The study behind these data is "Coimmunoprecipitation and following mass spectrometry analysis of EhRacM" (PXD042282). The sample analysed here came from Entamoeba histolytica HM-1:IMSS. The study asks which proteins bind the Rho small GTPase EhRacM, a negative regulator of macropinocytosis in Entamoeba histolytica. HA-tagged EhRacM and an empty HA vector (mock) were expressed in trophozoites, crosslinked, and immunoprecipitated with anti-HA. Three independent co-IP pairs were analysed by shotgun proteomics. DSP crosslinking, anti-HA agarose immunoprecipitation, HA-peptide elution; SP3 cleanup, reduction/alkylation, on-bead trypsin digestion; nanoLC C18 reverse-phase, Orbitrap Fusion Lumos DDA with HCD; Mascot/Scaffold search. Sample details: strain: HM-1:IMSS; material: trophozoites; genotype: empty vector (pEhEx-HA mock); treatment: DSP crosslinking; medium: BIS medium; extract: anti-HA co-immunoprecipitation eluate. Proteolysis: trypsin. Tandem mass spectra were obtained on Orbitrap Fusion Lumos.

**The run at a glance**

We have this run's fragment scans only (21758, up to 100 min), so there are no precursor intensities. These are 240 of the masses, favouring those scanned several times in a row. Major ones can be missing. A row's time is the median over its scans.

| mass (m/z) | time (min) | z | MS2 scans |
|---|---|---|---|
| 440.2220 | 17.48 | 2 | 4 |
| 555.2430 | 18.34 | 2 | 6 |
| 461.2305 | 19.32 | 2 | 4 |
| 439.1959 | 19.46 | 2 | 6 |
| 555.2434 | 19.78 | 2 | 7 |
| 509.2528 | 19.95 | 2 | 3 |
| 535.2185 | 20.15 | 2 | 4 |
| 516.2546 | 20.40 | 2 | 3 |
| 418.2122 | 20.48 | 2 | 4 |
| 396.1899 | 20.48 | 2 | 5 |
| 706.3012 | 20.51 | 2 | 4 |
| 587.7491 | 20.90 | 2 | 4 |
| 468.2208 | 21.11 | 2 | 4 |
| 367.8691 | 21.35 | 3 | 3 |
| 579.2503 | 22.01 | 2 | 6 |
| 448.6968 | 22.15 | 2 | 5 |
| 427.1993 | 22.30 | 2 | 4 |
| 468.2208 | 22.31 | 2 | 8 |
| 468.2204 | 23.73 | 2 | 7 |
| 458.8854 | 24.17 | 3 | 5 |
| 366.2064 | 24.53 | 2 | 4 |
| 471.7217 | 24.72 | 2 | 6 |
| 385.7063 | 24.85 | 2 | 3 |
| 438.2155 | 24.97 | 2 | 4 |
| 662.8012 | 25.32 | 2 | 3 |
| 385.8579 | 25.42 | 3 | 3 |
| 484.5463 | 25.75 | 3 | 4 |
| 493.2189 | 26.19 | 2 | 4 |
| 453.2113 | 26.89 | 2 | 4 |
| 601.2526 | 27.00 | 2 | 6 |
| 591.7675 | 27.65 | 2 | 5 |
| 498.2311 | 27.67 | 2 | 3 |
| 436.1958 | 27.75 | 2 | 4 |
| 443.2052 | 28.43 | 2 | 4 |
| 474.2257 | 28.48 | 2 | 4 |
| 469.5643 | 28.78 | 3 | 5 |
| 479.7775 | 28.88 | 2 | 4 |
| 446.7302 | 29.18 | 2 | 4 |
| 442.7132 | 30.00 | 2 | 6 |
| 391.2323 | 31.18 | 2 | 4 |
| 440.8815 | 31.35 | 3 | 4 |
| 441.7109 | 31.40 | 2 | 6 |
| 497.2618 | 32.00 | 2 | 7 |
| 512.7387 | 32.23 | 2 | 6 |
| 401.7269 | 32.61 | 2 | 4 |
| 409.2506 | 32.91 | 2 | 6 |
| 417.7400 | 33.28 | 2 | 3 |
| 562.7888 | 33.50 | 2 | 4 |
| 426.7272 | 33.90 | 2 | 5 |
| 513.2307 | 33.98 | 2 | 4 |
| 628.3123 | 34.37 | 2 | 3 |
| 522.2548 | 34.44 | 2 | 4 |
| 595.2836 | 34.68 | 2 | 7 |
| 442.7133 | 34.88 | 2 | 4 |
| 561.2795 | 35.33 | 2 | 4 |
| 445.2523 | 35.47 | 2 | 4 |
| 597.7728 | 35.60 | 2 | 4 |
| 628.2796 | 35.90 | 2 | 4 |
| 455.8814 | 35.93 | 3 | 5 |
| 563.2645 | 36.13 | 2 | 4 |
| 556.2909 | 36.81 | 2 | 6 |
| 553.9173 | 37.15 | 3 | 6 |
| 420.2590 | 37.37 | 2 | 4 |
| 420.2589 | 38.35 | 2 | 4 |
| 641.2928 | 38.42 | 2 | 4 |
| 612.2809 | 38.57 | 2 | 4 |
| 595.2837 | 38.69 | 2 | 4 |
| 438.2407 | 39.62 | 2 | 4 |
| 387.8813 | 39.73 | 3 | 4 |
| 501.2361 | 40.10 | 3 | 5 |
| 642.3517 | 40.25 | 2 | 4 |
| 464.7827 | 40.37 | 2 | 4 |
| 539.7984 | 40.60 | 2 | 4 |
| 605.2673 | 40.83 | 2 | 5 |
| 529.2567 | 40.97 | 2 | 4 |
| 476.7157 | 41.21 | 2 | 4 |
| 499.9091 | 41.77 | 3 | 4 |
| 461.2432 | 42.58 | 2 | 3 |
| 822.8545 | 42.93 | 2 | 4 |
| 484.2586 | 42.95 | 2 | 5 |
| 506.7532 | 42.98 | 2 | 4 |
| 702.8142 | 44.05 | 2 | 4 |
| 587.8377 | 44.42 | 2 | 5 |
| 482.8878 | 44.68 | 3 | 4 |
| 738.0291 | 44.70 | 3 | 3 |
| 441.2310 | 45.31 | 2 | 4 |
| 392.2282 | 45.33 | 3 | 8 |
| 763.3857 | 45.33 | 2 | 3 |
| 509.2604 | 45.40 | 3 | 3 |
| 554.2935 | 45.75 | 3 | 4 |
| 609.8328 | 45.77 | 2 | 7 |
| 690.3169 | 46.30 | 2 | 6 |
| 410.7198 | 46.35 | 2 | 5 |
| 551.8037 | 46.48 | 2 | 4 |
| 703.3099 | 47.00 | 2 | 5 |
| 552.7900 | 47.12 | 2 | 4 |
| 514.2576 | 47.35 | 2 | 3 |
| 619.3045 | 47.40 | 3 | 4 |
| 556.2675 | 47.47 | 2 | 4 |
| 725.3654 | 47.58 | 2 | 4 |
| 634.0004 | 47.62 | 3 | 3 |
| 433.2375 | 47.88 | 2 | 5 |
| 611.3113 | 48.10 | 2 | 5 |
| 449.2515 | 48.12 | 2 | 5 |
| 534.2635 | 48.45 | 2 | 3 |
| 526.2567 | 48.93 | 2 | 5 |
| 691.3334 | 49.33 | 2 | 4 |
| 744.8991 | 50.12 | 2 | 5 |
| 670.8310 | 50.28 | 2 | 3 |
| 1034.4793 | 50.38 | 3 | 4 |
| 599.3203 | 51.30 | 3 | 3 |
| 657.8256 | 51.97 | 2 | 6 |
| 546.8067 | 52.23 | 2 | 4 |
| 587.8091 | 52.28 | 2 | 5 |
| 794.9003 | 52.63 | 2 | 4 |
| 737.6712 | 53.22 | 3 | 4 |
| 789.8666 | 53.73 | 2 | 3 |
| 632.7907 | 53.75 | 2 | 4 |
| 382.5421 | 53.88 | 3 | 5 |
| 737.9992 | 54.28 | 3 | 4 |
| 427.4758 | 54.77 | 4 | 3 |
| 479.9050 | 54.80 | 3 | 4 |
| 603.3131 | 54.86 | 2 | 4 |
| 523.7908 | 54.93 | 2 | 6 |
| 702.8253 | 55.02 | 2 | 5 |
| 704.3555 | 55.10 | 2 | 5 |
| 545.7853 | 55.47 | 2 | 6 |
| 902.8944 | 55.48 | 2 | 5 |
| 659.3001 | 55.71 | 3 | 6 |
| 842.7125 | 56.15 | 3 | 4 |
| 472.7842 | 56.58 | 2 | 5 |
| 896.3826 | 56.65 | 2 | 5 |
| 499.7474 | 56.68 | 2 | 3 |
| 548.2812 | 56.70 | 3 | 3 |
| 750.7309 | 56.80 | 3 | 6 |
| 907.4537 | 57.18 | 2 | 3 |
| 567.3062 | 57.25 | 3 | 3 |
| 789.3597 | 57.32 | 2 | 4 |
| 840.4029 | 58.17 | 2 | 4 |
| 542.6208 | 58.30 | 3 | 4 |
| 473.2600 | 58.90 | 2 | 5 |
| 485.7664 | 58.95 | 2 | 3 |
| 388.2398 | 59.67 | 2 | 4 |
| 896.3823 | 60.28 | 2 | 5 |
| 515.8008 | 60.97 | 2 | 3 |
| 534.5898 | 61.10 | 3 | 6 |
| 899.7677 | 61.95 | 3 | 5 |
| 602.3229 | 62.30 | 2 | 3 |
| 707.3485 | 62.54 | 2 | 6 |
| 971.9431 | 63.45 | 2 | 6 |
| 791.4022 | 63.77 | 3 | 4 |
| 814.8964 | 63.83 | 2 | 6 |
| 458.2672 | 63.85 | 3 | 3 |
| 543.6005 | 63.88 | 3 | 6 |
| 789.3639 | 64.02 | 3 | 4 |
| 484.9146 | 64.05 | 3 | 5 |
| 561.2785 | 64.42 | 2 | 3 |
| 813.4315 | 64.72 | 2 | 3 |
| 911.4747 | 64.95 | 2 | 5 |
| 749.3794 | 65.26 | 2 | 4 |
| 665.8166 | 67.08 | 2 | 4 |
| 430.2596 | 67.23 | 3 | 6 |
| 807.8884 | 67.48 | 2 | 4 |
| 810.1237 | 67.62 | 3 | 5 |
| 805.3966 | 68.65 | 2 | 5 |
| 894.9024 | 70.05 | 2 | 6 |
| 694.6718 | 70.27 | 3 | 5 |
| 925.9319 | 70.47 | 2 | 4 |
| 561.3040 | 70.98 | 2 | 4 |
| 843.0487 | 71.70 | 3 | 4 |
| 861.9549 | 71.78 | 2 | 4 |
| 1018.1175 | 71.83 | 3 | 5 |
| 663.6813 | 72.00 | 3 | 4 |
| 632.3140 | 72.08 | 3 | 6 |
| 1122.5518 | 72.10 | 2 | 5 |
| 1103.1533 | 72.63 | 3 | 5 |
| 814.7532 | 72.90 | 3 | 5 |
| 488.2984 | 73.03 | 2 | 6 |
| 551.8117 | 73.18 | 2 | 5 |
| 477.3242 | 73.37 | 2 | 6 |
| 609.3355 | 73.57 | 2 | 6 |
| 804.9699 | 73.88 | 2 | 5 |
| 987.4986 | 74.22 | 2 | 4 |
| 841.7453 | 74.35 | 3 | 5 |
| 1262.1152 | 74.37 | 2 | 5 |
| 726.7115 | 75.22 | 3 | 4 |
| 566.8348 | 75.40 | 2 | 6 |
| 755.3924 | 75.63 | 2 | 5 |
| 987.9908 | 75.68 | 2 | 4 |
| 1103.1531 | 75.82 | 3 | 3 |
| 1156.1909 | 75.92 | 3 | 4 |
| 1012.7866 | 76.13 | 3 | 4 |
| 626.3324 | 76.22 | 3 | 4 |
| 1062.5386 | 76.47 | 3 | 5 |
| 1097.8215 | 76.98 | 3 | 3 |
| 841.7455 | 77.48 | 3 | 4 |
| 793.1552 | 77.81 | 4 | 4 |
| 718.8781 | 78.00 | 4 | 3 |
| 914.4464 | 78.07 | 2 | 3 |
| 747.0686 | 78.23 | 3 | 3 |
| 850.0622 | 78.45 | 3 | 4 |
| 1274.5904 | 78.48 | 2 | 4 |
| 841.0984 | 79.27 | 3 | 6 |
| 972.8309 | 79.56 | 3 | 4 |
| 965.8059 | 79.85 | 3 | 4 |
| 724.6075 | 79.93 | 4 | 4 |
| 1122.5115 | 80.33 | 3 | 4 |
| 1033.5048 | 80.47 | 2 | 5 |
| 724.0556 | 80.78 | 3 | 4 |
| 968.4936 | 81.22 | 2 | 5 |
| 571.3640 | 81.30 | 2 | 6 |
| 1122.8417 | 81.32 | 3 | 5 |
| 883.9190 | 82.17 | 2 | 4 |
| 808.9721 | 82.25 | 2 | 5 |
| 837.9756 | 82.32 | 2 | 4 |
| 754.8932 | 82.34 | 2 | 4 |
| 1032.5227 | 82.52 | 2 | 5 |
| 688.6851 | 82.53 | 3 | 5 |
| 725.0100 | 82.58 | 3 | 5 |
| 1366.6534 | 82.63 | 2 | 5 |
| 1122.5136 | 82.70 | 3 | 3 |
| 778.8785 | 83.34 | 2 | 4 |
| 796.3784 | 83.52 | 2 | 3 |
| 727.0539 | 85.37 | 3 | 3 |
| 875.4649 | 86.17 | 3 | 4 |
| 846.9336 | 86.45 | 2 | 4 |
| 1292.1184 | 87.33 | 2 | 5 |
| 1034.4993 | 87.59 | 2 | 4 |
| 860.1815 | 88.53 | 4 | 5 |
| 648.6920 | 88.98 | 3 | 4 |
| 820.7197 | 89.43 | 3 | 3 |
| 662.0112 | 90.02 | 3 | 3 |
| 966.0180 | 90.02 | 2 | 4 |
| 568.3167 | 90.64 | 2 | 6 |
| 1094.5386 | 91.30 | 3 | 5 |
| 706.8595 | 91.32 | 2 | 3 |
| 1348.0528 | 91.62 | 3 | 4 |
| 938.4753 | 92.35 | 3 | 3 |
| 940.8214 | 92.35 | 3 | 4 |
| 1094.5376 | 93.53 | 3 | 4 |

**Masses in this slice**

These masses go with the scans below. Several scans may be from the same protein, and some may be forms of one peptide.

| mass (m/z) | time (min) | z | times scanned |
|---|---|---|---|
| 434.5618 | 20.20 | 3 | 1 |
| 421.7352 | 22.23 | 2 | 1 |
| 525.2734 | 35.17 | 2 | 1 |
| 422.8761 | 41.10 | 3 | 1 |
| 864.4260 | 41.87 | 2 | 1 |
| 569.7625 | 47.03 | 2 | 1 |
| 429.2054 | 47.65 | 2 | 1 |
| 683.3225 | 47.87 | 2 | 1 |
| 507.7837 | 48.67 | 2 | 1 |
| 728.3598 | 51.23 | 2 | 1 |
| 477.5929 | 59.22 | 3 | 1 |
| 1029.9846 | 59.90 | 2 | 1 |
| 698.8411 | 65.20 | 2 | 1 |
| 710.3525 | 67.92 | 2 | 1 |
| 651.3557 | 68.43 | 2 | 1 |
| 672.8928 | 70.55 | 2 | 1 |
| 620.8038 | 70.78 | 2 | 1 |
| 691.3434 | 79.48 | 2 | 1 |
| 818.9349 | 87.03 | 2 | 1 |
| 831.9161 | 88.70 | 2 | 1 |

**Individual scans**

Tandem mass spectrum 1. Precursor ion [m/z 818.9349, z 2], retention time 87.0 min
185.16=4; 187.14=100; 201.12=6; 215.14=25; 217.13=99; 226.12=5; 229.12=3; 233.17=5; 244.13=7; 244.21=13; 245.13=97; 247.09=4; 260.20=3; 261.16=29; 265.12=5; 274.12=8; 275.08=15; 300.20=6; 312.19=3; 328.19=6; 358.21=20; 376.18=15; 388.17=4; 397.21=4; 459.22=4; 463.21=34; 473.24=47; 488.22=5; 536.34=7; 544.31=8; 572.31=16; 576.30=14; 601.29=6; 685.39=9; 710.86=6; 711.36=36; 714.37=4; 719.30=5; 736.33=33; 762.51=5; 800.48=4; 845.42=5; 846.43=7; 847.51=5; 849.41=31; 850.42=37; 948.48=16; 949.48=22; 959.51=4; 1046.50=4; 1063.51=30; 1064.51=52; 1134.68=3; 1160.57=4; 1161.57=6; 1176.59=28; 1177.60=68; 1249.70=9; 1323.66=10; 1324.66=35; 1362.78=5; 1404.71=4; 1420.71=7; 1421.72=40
Fragment ions: {"a(2)": 247.09, "y(2)": 260.20, "b(2)": 275.08, "b(3)": 388.17, "y(4)": 536.34, "y(6)": 762.51, "y(10)": 1134.68, "y(11)": 1249.70, "y(12)": 1362.78}
Likeliest peptide: NC(+57.02)LDSDAVLIYLLK (90%)

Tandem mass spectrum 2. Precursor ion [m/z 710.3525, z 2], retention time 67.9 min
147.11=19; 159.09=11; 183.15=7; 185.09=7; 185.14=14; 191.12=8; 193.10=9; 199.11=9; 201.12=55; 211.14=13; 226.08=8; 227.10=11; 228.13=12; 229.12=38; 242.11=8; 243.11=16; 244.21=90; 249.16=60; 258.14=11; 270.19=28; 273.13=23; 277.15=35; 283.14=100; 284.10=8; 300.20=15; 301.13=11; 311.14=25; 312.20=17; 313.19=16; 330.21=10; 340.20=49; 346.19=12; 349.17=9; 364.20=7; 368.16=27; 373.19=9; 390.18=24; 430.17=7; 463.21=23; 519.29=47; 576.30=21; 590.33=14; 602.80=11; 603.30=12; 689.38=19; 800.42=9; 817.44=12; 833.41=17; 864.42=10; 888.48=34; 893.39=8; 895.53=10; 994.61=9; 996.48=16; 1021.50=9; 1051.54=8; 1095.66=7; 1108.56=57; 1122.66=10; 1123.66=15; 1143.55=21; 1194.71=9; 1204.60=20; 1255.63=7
Fragment ions: {"y(1)": 147.11, "a(2)": 249.16, "y(2)-NH3": 258.14, "b(2)": 277.15, "y(4)": 519.29, "y(5)": 590.33, "y(7)": 833.41, "y(8)": 996.48, "y(9)": 1143.55}
Likeliest peptide: YLFYNEAPFQK (95%)
Further peaks fit a co-eluting peptide: YFGYAQLLNSDK/2 at m/z 709.85, with b(2) 311.14, y(3) 349.17, b(3) 368.16, y(4) 463.21, y(5) 576.30, y(6) 689.38, y(7) 817.44, y(8) 888.48, y(9) 1051.54, y(10) 1108.56, y(11) 1255.63

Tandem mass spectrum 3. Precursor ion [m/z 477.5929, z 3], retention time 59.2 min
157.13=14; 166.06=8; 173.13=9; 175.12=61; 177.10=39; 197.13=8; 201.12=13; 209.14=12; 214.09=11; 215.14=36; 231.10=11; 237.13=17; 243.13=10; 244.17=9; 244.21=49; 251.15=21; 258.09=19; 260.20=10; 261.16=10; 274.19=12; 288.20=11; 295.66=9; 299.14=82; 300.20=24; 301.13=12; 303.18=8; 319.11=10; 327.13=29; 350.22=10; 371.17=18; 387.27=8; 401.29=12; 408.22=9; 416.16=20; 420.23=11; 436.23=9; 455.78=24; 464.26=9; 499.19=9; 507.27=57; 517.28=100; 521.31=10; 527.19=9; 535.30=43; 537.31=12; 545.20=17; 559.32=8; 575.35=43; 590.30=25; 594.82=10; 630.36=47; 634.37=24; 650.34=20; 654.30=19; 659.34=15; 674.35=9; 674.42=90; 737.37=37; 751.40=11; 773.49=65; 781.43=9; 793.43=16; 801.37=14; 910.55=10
Fragment ions: {"y(1)": 175.12, "a(2)": 215.14, "b(2)": 243.13, "y(2)": 288.20, "y(3)": 401.29, "internal DYH": 416.16, "y(8) 2+": 455.78, "y(9) 2+": 537.31, "internal EDYH": 545.20, "y(5)": 575.35, "y(10) 2+": 594.82, "y(11)-H2O 2+": 650.34, "y(11) 2+": 659.34, "y(6)": 674.42, "y(7)": 773.49, "y(8)": 910.55}
Likeliest peptide: LEDYHVVSSIIR (99%)

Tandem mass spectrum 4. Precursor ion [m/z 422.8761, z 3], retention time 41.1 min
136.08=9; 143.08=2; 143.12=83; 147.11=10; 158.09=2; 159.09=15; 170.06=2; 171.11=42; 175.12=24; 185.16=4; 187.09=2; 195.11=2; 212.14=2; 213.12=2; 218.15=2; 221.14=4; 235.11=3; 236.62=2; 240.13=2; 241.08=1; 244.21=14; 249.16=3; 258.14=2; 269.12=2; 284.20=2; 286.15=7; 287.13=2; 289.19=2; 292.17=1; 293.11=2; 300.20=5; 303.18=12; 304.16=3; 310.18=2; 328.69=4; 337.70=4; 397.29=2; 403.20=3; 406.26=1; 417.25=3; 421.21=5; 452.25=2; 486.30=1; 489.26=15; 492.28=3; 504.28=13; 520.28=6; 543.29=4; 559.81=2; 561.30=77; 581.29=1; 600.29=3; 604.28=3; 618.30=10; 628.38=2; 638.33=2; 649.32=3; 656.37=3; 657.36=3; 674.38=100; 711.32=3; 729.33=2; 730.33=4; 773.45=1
Fragment ions: {"Y immonium": 136.08, "y(1)-NH3": 158.09, "W immonium": 159.09, "y(1)": 175.12, "y(3)-NH3 2+": 236.62, "y(2)-NH3": 286.15, "b(2)": 292.17, "y(2)": 303.18, "b(3)-H2O": 403.20, "b(3)": 421.21, "y(3)": 489.26, "a(4)": 492.28, "b(4)": 520.28, "y(4)-H2O": 600.29, "y(4)": 618.30, "b(5)": 649.32, "y(5)-H2O": 729.33}
Likeliest peptide: KYEVEEWQR (99%)
Further peaks fit a co-eluting peptide: AVLGSIER/2 at m/z 422.75, with b(2) 171.11, b(3) 284.20, y(2) 304.16, y(3) 417.25, y(4) 504.28, y(5) 561.30, y(6) 674.38, y(7) 773.45

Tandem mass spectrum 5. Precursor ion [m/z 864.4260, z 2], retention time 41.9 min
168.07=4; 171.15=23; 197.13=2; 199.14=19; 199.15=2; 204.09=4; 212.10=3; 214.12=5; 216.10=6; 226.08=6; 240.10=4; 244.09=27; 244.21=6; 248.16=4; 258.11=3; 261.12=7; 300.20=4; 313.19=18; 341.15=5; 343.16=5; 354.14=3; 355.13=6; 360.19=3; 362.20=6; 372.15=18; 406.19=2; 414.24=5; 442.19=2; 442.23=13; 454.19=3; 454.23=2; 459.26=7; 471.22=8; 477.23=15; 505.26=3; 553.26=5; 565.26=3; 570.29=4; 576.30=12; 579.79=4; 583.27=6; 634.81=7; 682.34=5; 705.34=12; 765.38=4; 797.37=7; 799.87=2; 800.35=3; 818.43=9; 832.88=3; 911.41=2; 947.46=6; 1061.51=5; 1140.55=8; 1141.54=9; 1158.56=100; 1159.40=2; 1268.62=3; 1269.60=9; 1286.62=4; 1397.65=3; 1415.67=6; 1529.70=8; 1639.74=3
Fragment ions: {"a(2)": 171.15, "b(2)": 199.14, "internal PN": 212.10, "internal VN": 214.12, "internal NT": 216.10, "internal NE-H2O": 226.08, "internal EQ-H2O": 240.10, "internal NE": 244.09, "y(2)": 248.16, "internal EQ": 258.11, "b(3)": 313.19, "internal PNE": 341.15, "internal VNE": 343.16, "internal NEQ-H2O": 354.14, "y(3)": 362.20, "internal NEQ": 372.15, "a(4)": 414.24, "b(4)": 442.23, "internal PNEL": 454.23, "internal VNEQ": 471.22, "y(4)": 477.23, "b(5)-NH3": 553.26, "b(5)": 570.29, "y(5)": 576.30, "y(10) 2+": 579.79, "internal PNELE": 583.27, "y(11)-H2O 2+": 634.81, "internal PNELEV": 682.34, "y(6)": 705.34, "y(7)": 818.43, "y(8)": 947.46, "y(9)": 1061.51, "y(10)-H2O": 1140.55, "y(10)-NH3": 1141.54, "y(10)": 1158.56, "y(11)-H2O": 1268.62, "y(11)-NH3": 1269.60, "y(11)": 1286.62, "y(12)-H2O": 1397.65, "y(12)": 1415.67, "y(13)": 1529.70}
Likeliest peptide: VVNEQPNELEVDNTK (99%)

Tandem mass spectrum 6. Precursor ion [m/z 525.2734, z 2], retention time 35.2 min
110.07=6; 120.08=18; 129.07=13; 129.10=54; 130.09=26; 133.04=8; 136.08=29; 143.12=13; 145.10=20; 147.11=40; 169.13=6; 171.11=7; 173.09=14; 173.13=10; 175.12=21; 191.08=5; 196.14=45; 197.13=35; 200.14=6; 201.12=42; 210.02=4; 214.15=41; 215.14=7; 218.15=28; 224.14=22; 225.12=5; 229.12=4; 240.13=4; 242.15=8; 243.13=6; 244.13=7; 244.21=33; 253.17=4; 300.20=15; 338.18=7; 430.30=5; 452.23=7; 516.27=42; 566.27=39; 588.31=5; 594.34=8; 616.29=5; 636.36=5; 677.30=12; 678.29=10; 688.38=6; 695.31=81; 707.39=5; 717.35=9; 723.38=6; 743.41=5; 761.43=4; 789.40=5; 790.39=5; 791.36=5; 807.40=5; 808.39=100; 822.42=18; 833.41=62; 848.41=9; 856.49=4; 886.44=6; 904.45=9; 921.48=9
Fragment ions: {"Y immonium": 136.08, "y(1)": 175.12, "a(2)": 214.15, "internal IE-CO": 215.14, "b(2)-H2O": 224.14, "b(2)-NH3": 225.12, "b(2)": 242.15, "internal IE": 243.13, "y(2)": 338.18, "y(3)": 452.23, "prec-H2O 2+": 516.27, "y(4)": 566.27, "y(5)-H2O": 677.30, "y(5)-NH3": 678.29, "y(5)": 695.31, "y(6)-H2O": 790.39, "y(6)-NH3": 791.36, "y(6)": 808.39, "y(7)-NH3": 904.45, "y(7)": 921.48}
Likeliest peptide: QIIENNYR (99%)

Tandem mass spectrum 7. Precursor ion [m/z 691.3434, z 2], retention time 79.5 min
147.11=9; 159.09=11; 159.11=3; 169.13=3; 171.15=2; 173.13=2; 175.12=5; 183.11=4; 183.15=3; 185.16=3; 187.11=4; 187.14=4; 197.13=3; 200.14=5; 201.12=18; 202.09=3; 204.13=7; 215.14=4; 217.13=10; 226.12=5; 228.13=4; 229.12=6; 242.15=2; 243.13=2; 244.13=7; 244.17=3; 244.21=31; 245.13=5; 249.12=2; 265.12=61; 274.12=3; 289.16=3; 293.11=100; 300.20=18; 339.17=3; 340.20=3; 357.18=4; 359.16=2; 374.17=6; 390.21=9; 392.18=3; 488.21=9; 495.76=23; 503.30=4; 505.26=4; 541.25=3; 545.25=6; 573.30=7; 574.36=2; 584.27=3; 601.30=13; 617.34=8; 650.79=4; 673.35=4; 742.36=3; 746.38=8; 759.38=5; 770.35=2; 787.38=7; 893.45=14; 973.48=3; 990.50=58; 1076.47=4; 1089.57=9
Fragment ions: {"y(1)": 147.11, "W immonium": 159.09, "internal VP-CO": 169.13, "y(2)-NH3": 187.11, "internal VP": 197.13, "internal NL-CO": 200.14, "internal EV-CO": 201.12, "y(2)": 204.13, "internal PF-CO": 217.13, "internal NL": 228.13, "internal EV": 229.12, "internal PF": 245.13, "a(2)": 265.12, "b(2)": 293.11, "internal ENL-H2O": 339.17, "internal ENL": 357.18, "b(3)-H2O": 374.17, "y(3)": 390.21, "b(3)": 392.18, "internal PFEN": 488.21, "y(8) 2+": 495.76, "y(4)": 503.30, "y(10)-NH3 2+": 601.30, "y(5)": 617.34, "y(6)": 746.38, "internal PFENLW": 787.38, "y(7)": 893.45, "y(8)-NH3": 973.48, "y(8)": 990.50, "y(9)": 1089.57}
Likeliest peptide: YEVPFENLWGK (99%)

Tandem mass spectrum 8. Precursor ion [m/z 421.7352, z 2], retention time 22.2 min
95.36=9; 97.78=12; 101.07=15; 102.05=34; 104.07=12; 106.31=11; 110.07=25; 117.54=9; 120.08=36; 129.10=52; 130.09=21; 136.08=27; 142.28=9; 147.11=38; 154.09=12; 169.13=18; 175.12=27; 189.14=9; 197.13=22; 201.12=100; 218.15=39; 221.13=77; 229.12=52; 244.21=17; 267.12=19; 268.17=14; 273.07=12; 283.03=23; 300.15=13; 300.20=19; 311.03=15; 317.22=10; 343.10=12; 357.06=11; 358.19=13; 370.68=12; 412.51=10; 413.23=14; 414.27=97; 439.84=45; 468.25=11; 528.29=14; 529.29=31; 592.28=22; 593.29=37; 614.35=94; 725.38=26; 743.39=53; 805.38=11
Fragment ions: {"E immonium": 102.05, "y(1)-H2O": 129.10, "y(1)-NH3": 130.09, "y(1)": 147.11, "internal PV-CO": 169.13, "internal PV": 197.13, "a(2)": 201.12, "y(2)": 218.15, "b(2)": 229.12, "internal PVA": 268.17, "b(3)": 300.15, "y(3)": 317.22, "y(4)": 414.27, "y(6)": 614.35, "y(7)-H2O": 725.38, "y(7)": 743.39}
Likeliest peptide: VEAEPVAK (99%)

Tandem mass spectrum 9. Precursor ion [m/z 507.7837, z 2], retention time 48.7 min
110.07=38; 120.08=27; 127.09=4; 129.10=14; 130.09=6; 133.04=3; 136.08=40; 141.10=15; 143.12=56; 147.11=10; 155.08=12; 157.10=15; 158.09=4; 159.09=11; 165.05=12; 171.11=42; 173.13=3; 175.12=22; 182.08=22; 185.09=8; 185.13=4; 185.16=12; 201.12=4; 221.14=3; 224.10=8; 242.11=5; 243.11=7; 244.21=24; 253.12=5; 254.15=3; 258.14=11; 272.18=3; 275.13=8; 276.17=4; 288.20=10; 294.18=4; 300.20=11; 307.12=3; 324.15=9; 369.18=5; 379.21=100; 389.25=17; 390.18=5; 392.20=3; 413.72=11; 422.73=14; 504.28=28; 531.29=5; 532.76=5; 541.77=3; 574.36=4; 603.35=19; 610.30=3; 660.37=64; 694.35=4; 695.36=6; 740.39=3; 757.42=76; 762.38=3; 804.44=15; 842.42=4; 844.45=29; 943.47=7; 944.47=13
Fragment ions: {"internal PG-CO": 127.09, "internal GV-CO": 129.10, "a(2)": 143.12, "internal PG": 155.08, "internal GV": 157.10, "y(1)-NH3": 158.09, "b(2)": 171.11, "internal LS-CO": 173.13, "y(1)": 175.12, "internal SP": 185.09, "internal LS": 201.12, "internal SPG-H2O": 224.10, "internal SPG": 242.11, "internal PGV": 254.15, "b(3)": 258.14, "y(2)": 276.17, "internal PGVD": 369.18, "y(7) 2+": 379.21, "y(3)": 389.25, "y(8)-H2O 2+": 413.72, "y(8) 2+": 422.73, "y(4)": 504.28, "y(5)": 603.35, "y(6)": 660.37, "y(7)-NH3": 740.39, "y(7)": 757.42, "y(8)": 844.45}
Likeliest peptide: GLSPGVDLTR (99%)

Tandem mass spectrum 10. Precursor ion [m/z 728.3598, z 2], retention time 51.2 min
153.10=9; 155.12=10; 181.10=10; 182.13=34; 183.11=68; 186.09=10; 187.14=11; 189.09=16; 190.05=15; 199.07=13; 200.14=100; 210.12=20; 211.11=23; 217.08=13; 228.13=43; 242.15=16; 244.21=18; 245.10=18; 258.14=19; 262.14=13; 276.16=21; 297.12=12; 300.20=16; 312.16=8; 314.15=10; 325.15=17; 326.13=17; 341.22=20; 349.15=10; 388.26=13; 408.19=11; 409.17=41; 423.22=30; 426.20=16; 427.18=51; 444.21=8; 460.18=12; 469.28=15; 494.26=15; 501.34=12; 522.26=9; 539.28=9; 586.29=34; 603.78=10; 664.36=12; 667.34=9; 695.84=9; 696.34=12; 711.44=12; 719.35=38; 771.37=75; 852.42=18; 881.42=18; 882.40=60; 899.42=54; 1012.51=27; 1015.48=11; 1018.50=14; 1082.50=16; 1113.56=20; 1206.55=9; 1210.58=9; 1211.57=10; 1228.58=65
Fragment ions: {"internal QG": 186.09, "internal DT-CO": 189.09, "internal DT-H2O": 199.07, "a(2)": 200.14, "b(2)-H2O": 210.12, "b(2)-NH3": 211.11, "internal DT": 217.08, "b(2)": 228.13, "internal IQ": 242.15, "y(2)-H2O": 258.14, "y(2)": 276.16, "internal QGQ": 314.15, "b(3)-H2O": 325.15, "b(3)-NH3": 326.13, "internal GQY": 349.15, "y(3)": 423.22, "b(4)-H2O": 426.20, "b(4)-NH3": 427.18, "b(4)": 444.21, "b(5)-H2O": 539.28, "y(4)": 586.29, "b(6)-H2O": 667.34, "prec-H2O 2+": 719.35, "y(6)": 771.37, "b(8)-H2O": 852.42, "y(7)-H2O": 881.42, "y(7)-NH3": 882.40, "y(7)": 899.42, "y(8)": 1012.51, "b(9)-H2O": 1015.48, "y(9)": 1113.56, "y(10)-H2O": 1210.58, "y(10)-H2O M+1": 1211.57, "y(10)": 1228.58}
Likeliest peptide: QVDTIQGQYFEK (99%)

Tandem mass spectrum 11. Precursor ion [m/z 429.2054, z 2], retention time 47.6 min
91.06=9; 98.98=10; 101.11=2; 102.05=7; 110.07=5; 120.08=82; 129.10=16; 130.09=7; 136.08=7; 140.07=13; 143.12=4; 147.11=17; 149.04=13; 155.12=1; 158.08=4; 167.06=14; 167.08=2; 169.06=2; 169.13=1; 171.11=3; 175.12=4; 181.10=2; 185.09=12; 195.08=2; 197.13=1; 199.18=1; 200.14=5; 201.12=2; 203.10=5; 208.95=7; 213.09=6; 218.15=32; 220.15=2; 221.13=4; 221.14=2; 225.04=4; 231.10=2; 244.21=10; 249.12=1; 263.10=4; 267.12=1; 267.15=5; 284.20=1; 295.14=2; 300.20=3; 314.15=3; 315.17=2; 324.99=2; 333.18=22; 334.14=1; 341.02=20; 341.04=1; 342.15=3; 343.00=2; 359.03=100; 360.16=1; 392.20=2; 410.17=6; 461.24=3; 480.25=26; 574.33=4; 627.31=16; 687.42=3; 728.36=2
Fragment ions: {"K immonium": 101.11, "a(1)": 102.05, "F immonium": 120.08, "y(1)-H2O": 129.10, "y(1)-NH3": 130.09, "y(1)": 147.11, "y(2)-H2O": 200.14, "y(2)-NH3": 201.12, "a(2)": 203.10, "b(2)-H2O": 213.09, "y(2)": 218.15, "internal TF-CO": 221.13, "b(2)": 231.10, "internal TF": 249.12, "internal FD": 263.10, "internal FF-CO": 267.15, "internal FF": 295.14, "y(3)-H2O": 315.17, "y(3)": 333.18, "internal FDA": 334.14, "b(3)-H2O": 360.16, "internal FFD": 410.17, "y(4)": 480.25, "y(5)": 627.31, "y(6)": 728.36}
Likeliest peptide: ETFFDAK (99%)
Further peaks fit a co-eluting peptide: GLLLQTGR/2 at m/z 429.26, with b(2) 171.11, y(1) 175.12, b(3) 284.20, y(4) 461.24, y(5) 574.33, y(6) 687.42

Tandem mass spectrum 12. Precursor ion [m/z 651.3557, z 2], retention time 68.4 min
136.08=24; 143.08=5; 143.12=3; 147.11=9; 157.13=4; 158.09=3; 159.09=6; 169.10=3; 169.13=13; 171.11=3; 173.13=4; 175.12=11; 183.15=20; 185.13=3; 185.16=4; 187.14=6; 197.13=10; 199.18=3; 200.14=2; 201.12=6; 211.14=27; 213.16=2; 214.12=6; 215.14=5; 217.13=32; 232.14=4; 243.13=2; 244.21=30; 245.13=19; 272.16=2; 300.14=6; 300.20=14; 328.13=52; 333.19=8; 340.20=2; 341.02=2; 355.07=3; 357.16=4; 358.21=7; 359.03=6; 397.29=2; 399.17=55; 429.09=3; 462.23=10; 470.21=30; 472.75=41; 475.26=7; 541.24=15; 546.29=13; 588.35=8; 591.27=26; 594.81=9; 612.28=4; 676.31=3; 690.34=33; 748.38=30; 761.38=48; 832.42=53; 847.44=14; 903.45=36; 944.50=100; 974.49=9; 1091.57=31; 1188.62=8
Fragment ions: {"y(1)-NH3": 158.09, "y(1)": 175.12, "a(2)": 183.15, "b(2)": 211.14, "b(3)-H2O": 340.20, "internal PVC(+57.02)": 357.16, "b(3)": 358.21, "y(8) 2+": 472.75, "y(4)": 475.26, "y(9) 2+": 546.29, "y(5)": 588.35, "y(10) 2+": 594.81, "y(6)": 748.38, "y(7)": 847.44, "y(8)": 944.50, "y(9)": 1091.57, "y(10)": 1188.62}
Likeliest peptide: IPFPVC(+57.02)ITQAR (99%)

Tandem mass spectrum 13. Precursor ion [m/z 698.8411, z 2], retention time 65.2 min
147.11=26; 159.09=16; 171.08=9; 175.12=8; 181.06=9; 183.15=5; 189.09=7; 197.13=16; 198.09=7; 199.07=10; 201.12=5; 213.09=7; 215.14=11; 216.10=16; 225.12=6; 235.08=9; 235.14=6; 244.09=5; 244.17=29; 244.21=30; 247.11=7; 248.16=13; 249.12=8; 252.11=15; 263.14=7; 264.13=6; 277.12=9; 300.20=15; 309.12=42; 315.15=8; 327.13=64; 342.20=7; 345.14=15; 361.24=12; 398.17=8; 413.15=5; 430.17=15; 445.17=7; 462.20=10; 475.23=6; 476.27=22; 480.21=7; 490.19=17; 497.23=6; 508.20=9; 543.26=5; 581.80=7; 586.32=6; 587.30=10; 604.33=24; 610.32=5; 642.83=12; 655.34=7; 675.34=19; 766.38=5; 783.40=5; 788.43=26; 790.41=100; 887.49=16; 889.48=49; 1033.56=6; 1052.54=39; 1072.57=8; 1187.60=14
Fragment ions: {"y(1)": 147.11, "W immonium": 159.09, "a(2)": 189.09, "internal LT-H2O": 197.13, "internal SQ-H2O": 198.09, "b(2)-H2O": 199.07, "internal LT": 215.14, "internal SQ": 216.10, "internal YV-CO": 235.14, "internal QD": 244.09, "y(2)": 248.16, "internal YV": 263.14, "internal WQ": 315.15, "b(3)-H2O": 327.13, "b(3)": 345.14, "y(3)": 361.24, "internal WQD": 430.17, "y(4)": 476.27, "a(4)": 480.21, "b(4)-H2O": 490.19, "b(4)": 508.20, "internal WQDL": 543.26, "y(9)-H2O 2+": 581.80, "y(5)-H2O": 586.32, "y(5)-NH3": 587.30, "y(5)": 604.33, "y(6)": 790.41, "y(7)": 889.48, "y(8)": 1052.54}
Likeliest peptide: ESQYVWQDLTK (99%)

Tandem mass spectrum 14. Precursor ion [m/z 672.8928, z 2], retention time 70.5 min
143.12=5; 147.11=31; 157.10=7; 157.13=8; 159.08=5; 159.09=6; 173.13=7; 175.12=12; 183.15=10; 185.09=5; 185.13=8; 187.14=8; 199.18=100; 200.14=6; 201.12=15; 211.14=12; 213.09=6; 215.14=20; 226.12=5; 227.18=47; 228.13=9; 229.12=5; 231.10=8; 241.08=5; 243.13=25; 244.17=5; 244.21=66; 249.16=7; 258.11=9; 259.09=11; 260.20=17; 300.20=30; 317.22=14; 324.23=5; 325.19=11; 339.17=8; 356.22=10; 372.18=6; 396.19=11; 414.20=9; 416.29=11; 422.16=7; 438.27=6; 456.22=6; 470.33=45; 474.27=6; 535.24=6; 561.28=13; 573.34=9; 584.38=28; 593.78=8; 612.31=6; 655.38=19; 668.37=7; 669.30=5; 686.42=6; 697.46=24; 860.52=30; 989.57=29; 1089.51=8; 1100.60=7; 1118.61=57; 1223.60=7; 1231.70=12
Fragment ions: {"y(1)": 147.11, "internal PI-CO": 183.15, "a(2)": 199.18, "internal IN-CO": 200.14, "internal PI": 211.14, "internal LE-CO": 215.14, "b(2)": 227.18, "internal IN": 228.13, "internal EE-CO": 231.10, "internal EE-H2O": 241.08, "internal LE": 243.13, "internal EE": 259.09, "y(2)": 260.20, "internal PII": 324.23, "internal INP": 325.19, "b(3)": 356.22, "internal LEE": 372.18, "internal EEY": 422.16, "internal INPI": 438.27, "y(4)": 470.33, "internal LEEY": 535.24, "y(5)": 584.38, "y(6)": 697.46, "y(7)": 860.52, "y(8)": 989.57, "y(9)-H2O": 1100.60, "y(9)": 1118.61, "y(10)": 1231.70}
Likeliest peptide: ILEEYINPIIK (99%)

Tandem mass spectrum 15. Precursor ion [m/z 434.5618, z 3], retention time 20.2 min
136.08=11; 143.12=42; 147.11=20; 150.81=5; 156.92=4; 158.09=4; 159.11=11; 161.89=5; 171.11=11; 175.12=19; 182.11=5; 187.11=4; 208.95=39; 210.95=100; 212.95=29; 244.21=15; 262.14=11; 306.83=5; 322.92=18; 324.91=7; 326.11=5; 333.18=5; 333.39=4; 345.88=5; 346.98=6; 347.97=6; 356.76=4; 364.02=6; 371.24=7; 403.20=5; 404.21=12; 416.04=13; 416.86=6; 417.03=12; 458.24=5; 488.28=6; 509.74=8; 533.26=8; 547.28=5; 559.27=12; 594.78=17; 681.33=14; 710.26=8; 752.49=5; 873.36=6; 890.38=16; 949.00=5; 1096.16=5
Fragment ions: {"a(2)": 143.12, "y(1)": 147.11, "b(2)": 171.11, "y(2)": 262.14, "y(3)": 333.18, "y(4)": 404.21, "y(10) 2+": 509.74, "y(5)": 533.26, "y(9)-NH3": 873.36, "y(9)": 890.38}
Likeliest peptide: AVIKGDGQEAADK (99%)

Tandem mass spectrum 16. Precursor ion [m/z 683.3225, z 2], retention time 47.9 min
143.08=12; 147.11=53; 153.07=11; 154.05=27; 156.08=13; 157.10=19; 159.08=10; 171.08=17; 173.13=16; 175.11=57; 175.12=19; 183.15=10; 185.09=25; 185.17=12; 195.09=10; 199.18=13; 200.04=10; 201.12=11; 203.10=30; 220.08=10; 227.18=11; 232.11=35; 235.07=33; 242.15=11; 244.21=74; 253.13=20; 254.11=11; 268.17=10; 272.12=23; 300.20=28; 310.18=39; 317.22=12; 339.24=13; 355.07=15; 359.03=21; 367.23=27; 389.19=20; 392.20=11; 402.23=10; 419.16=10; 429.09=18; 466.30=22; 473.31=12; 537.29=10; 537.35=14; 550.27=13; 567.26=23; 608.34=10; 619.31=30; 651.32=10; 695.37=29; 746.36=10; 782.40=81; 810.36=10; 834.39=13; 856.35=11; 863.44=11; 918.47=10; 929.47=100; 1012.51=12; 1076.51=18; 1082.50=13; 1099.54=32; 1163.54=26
Fragment ions: {"y(1)": 147.11, "a(2)": 175.11, "b(2)-H2O": 185.09, "b(2)": 203.10, "b(3)-H2O": 272.12, "y(2)": 310.18, "b(4)-H2O": 419.16, "y(5)": 608.34, "prec-CH4SO 2+": 651.32, "y(6)": 695.37, "y(7)": 782.40, "y(8)": 929.47, "y(9)-CH4SO": 1012.51, "y(9)": 1076.51, "y(10)-CH4SO": 1099.54, "y(10)": 1163.54}
Likeliest peptide: TTSM(+15.99)FSSANLYK (99%)

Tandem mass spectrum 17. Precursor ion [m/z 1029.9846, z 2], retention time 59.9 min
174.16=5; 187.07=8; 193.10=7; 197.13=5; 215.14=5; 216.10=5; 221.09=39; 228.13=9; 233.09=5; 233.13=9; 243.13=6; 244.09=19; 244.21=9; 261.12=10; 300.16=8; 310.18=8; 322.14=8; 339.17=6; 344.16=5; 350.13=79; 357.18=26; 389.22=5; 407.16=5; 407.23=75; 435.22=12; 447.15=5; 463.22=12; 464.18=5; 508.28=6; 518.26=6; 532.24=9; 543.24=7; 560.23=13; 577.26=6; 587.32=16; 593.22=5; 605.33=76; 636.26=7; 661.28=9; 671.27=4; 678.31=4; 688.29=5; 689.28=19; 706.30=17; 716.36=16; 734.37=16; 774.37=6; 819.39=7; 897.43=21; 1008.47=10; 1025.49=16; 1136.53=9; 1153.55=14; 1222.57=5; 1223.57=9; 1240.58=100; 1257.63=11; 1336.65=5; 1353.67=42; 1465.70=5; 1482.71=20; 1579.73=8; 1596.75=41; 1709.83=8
Fragment ions: {"internal GE": 187.07, "a(2)": 193.10, "internal EI-CO": 215.14, "internal SQ": 216.10, "b(2)": 221.09, "internal IN": 228.13, "internal PY-CO": 233.13, "internal EI": 243.13, "internal NE": 244.09, "internal PY": 261.12, "internal GEI": 300.16, "y(2)": 310.18, "a(3)": 322.14, "internal EIN-H2O": 339.17, "internal SQQ": 344.16, "b(3)": 350.13, "internal EIN": 357.18, "y(3)-H2O": 389.22, "y(3)": 407.23, "a(4)": 435.22, "b(4)": 463.22, "y(4)": 508.28, "b(5)-NH3": 560.23, "b(5)": 577.26, "y(5)-H2O": 587.32, "y(5)": 605.33, "a(6)": 678.31, "b(6)-H2O": 688.29, "b(6)-NH3": 689.28, "b(6)": 706.30, "y(6)-H2O": 716.36, "y(6)": 734.37, "b(7)": 819.39, "y(7)": 897.43, "y(8)-NH3": 1008.47, "y(8)": 1025.49, "y(9)-NH3": 1136.53, "y(9)": 1153.55, "y(10)-H2O": 1222.57, "y(10)-NH3": 1223.57, "y(10)": 1240.58, "y(11)-NH3": 1336.65, "y(11)": 1353.67, "y(12)": 1482.71, "y(13)-NH3": 1579.73, "y(13)": 1596.75, "y(14)": 1709.83}
Likeliest peptide: YGEINEISQQYEPTPYK (99%)

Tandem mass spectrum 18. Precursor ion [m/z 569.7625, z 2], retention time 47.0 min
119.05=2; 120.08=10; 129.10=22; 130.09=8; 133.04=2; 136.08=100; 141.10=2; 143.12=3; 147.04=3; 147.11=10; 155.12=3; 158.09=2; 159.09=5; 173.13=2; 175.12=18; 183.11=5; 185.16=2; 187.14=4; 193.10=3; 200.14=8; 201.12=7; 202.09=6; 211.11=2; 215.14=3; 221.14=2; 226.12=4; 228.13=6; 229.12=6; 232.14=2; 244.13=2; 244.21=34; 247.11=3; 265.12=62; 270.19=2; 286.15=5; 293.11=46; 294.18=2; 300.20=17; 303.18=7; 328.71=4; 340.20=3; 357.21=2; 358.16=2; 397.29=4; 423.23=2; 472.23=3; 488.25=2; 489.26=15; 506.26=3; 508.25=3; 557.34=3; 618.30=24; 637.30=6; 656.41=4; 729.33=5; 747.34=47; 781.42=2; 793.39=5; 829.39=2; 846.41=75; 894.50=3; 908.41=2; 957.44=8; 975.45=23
Against scan 4, the neutral mass is about 128.10 Da lighter. The peaks in common include scan 4's y(1), y(2), y(3) and y(4). Shifted by that mass: that scan's b(3) to 293.11 (b(2) here).
Fragment ions: {"Y immonium": 136.08, "y(1)-NH3": 158.09, "W immonium": 159.09, "y(1)": 175.12, "internal EV-CO": 201.12, "internal EV-H2O": 211.11, "internal EV": 229.12, "a(2)": 265.12, "y(2)-NH3": 286.15, "b(2)": 293.11, "y(2)": 303.18, "internal EVE": 358.16, "y(3)-NH3": 472.23, "y(3)": 489.26, "y(4)": 618.30, "y(5)-H2O": 729.33, "y(5)": 747.34, "y(6)-NH3": 829.39, "y(6)": 846.41, "y(7)-H2O": 957.44, "y(7)": 975.45}
Likeliest peptide: YEVEEWQR (99%)

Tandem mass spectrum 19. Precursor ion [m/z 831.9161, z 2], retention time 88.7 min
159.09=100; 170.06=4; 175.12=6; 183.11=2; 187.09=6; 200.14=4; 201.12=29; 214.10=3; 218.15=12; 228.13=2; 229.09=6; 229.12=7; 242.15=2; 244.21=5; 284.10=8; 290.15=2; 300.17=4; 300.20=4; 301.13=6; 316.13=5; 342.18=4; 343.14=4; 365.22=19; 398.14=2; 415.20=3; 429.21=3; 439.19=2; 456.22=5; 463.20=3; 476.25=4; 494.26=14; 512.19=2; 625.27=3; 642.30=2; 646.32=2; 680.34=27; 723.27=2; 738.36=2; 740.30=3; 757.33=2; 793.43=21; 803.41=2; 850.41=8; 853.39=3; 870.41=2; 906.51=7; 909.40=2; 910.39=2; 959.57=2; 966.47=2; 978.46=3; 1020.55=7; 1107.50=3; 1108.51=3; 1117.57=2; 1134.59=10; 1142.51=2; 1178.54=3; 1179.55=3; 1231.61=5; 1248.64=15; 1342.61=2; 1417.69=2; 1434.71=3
Fragment ions: {"W immonium": 159.09, "y(2)-H2O": 200.14, "a(2)": 201.12, "y(2)": 218.15, "internal NI": 228.13, "internal NN": 229.09, "b(2)": 229.12, "internal LW": 300.17, "internal WN": 301.13, "internal WE": 316.13, "internal NNI": 342.18, "internal NNN": 343.14, "y(3)": 365.22, "b(3)": 415.20, "internal IWE": 429.21, "internal NNNI": 456.22, "internal WEF": 463.20, "y(4)-H2O": 476.25, "y(4)": 494.26, "b(5)-H2O": 625.27, "y(5)": 680.34, "b(6)-NH3": 740.30, "b(6)": 757.33, "y(6)": 793.43, "b(7)-NH3": 853.39, "b(7)": 870.41, "y(7)": 906.51, "b(8)-NH3": 966.47, "y(8)": 1020.55, "y(9)-NH3": 1117.57, "y(9)": 1134.59, "y(10)-NH3": 1231.61, "y(10)": 1248.64, "y(11)-NH3": 1417.69, "y(11)": 1434.71}
Likeliest peptide: DLWNNNIIWEFAK (99%)

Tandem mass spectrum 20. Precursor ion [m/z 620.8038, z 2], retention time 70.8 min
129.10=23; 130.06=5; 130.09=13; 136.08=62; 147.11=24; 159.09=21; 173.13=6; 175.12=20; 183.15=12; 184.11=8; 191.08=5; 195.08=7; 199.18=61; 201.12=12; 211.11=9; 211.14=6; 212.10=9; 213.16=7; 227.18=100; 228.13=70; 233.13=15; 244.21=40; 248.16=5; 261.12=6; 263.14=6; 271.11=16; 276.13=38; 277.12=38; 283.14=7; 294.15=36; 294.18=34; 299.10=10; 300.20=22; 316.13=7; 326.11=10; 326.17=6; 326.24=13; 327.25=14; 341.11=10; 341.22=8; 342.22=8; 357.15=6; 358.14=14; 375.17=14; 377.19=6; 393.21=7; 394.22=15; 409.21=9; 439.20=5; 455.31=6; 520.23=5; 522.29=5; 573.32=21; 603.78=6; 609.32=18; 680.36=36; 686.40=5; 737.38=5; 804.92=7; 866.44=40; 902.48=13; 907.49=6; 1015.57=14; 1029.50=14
Fragment ions: {"y(1)-H2O": 129.10, "y(1)-NH3": 130.09, "Y immonium": 136.08, "y(1)": 147.11, "W immonium": 159.09, "a(2)": 184.11, "b(2)-NH3": 195.08, "b(2)": 212.10, "y(2)": 294.18, "b(3)-H2O": 357.15, "b(3)-NH3": 358.14, "b(3)": 375.17, "y(3)": 409.21, "y(4)": 522.29, "y(5)": 609.32, "y(6)": 680.36, "y(7)": 866.44, "y(8)": 1029.50}
Likeliest peptide: NPYWASLDFK (99%)
Further peaks fit a co-eluting peptide: LILSELPIDTK/2 at m/z 621.37, with b(2) 227.18, y(2) 248.16, y(5) 573.32, y(6) 686.40, y(8) 902.48, y(9) 1015.57

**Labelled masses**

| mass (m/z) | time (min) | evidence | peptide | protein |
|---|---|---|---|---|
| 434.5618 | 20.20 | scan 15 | AVIKGDGQEAADK | Oxysterol binding protein, putative (C4LUQ6) |
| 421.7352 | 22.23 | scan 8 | VEAEPVAK | Oxysterol binding protein, putative (C4LUQ6) |
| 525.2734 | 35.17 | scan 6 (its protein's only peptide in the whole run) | QIIENNYR | Uncharacterized protein (C4M5H7) (rests on one peptide) |
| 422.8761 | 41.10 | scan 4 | KYEVEEWQR | Oxysterol binding protein, putative (C4LUQ6) |
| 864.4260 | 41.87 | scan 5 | VVNEQPNELEVDNTK | Ras GTPase-activating protein, putative (C4LW12) |
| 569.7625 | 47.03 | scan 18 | YEVEEWQR | Oxysterol binding protein, putative (C4LUQ6) |
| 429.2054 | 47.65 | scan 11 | ETFFDAK | Oxysterol binding protein, putative (C4LUQ6) |
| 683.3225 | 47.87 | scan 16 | TTSM(+15.99)FSSANLYK | Oxysterol binding protein, putative (C4LUQ6) |
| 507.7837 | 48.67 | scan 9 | GLSPGVDLTR | Oxysterol binding protein, putative (C4LUQ6) |
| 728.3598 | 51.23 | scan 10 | QVDTIQGQYFEK | Oxysterol binding protein, putative (C4LUQ6) |
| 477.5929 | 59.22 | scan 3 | LEDYHVVSSIIR | Ras GTPase-activating protein, putative (C4LW12) |
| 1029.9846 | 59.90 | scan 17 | YGEINEISQQYEPTPYK | Oxysterol binding protein, putative (C4LUQ6) |
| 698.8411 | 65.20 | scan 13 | ESQYVWQDLTK | Oxysterol binding protein, putative (C4LUQ6) |
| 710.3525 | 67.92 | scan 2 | YLFYNEAPFQK | Oxysterol binding protein, putative (C4LUQ6) |
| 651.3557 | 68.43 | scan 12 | IPFPVC(+57.02)ITQAR | Oxysterol binding protein, putative (C4LUQ6) |
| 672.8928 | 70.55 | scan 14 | ILEEYINPIIK | Ras GTPase-activating protein, putative (C4LW12) |
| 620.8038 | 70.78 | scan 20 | NPYWASLDFK | Oxysterol binding protein, putative (C4LUQ6) |
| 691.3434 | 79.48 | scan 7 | YEVPFENLWGK | Oxysterol binding protein, putative (C4LUQ6) |
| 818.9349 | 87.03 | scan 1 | NC(+57.02)LDSDAVLIYLLK | Ras GTPase-activating protein, putative (C4LW12) |
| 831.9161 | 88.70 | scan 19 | DLWNNNIIWEFAK | Oxysterol binding protein, putative (C4LUQ6) |

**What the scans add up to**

- Scans 1, 3, 5 and 14: 4 peptides of Ras GTPase-activating protein, putative (EHI_126270, C4LW12). These scans cover residues 38-49, 64-77 and 115-140 of its 654 residues.
- Scans 2, 4, 7, 8, 9, 10, 11, 12, 13, 15, 16, 17, 18, 19 and 20: 15 peptides of Oxysterol binding protein, putative (EHI_023470, C4LUQ6). These scans cover residues 21-37, 39-80, 245-266, 277-288, 295-301, 310-353 and 381-391 of its 410 residues.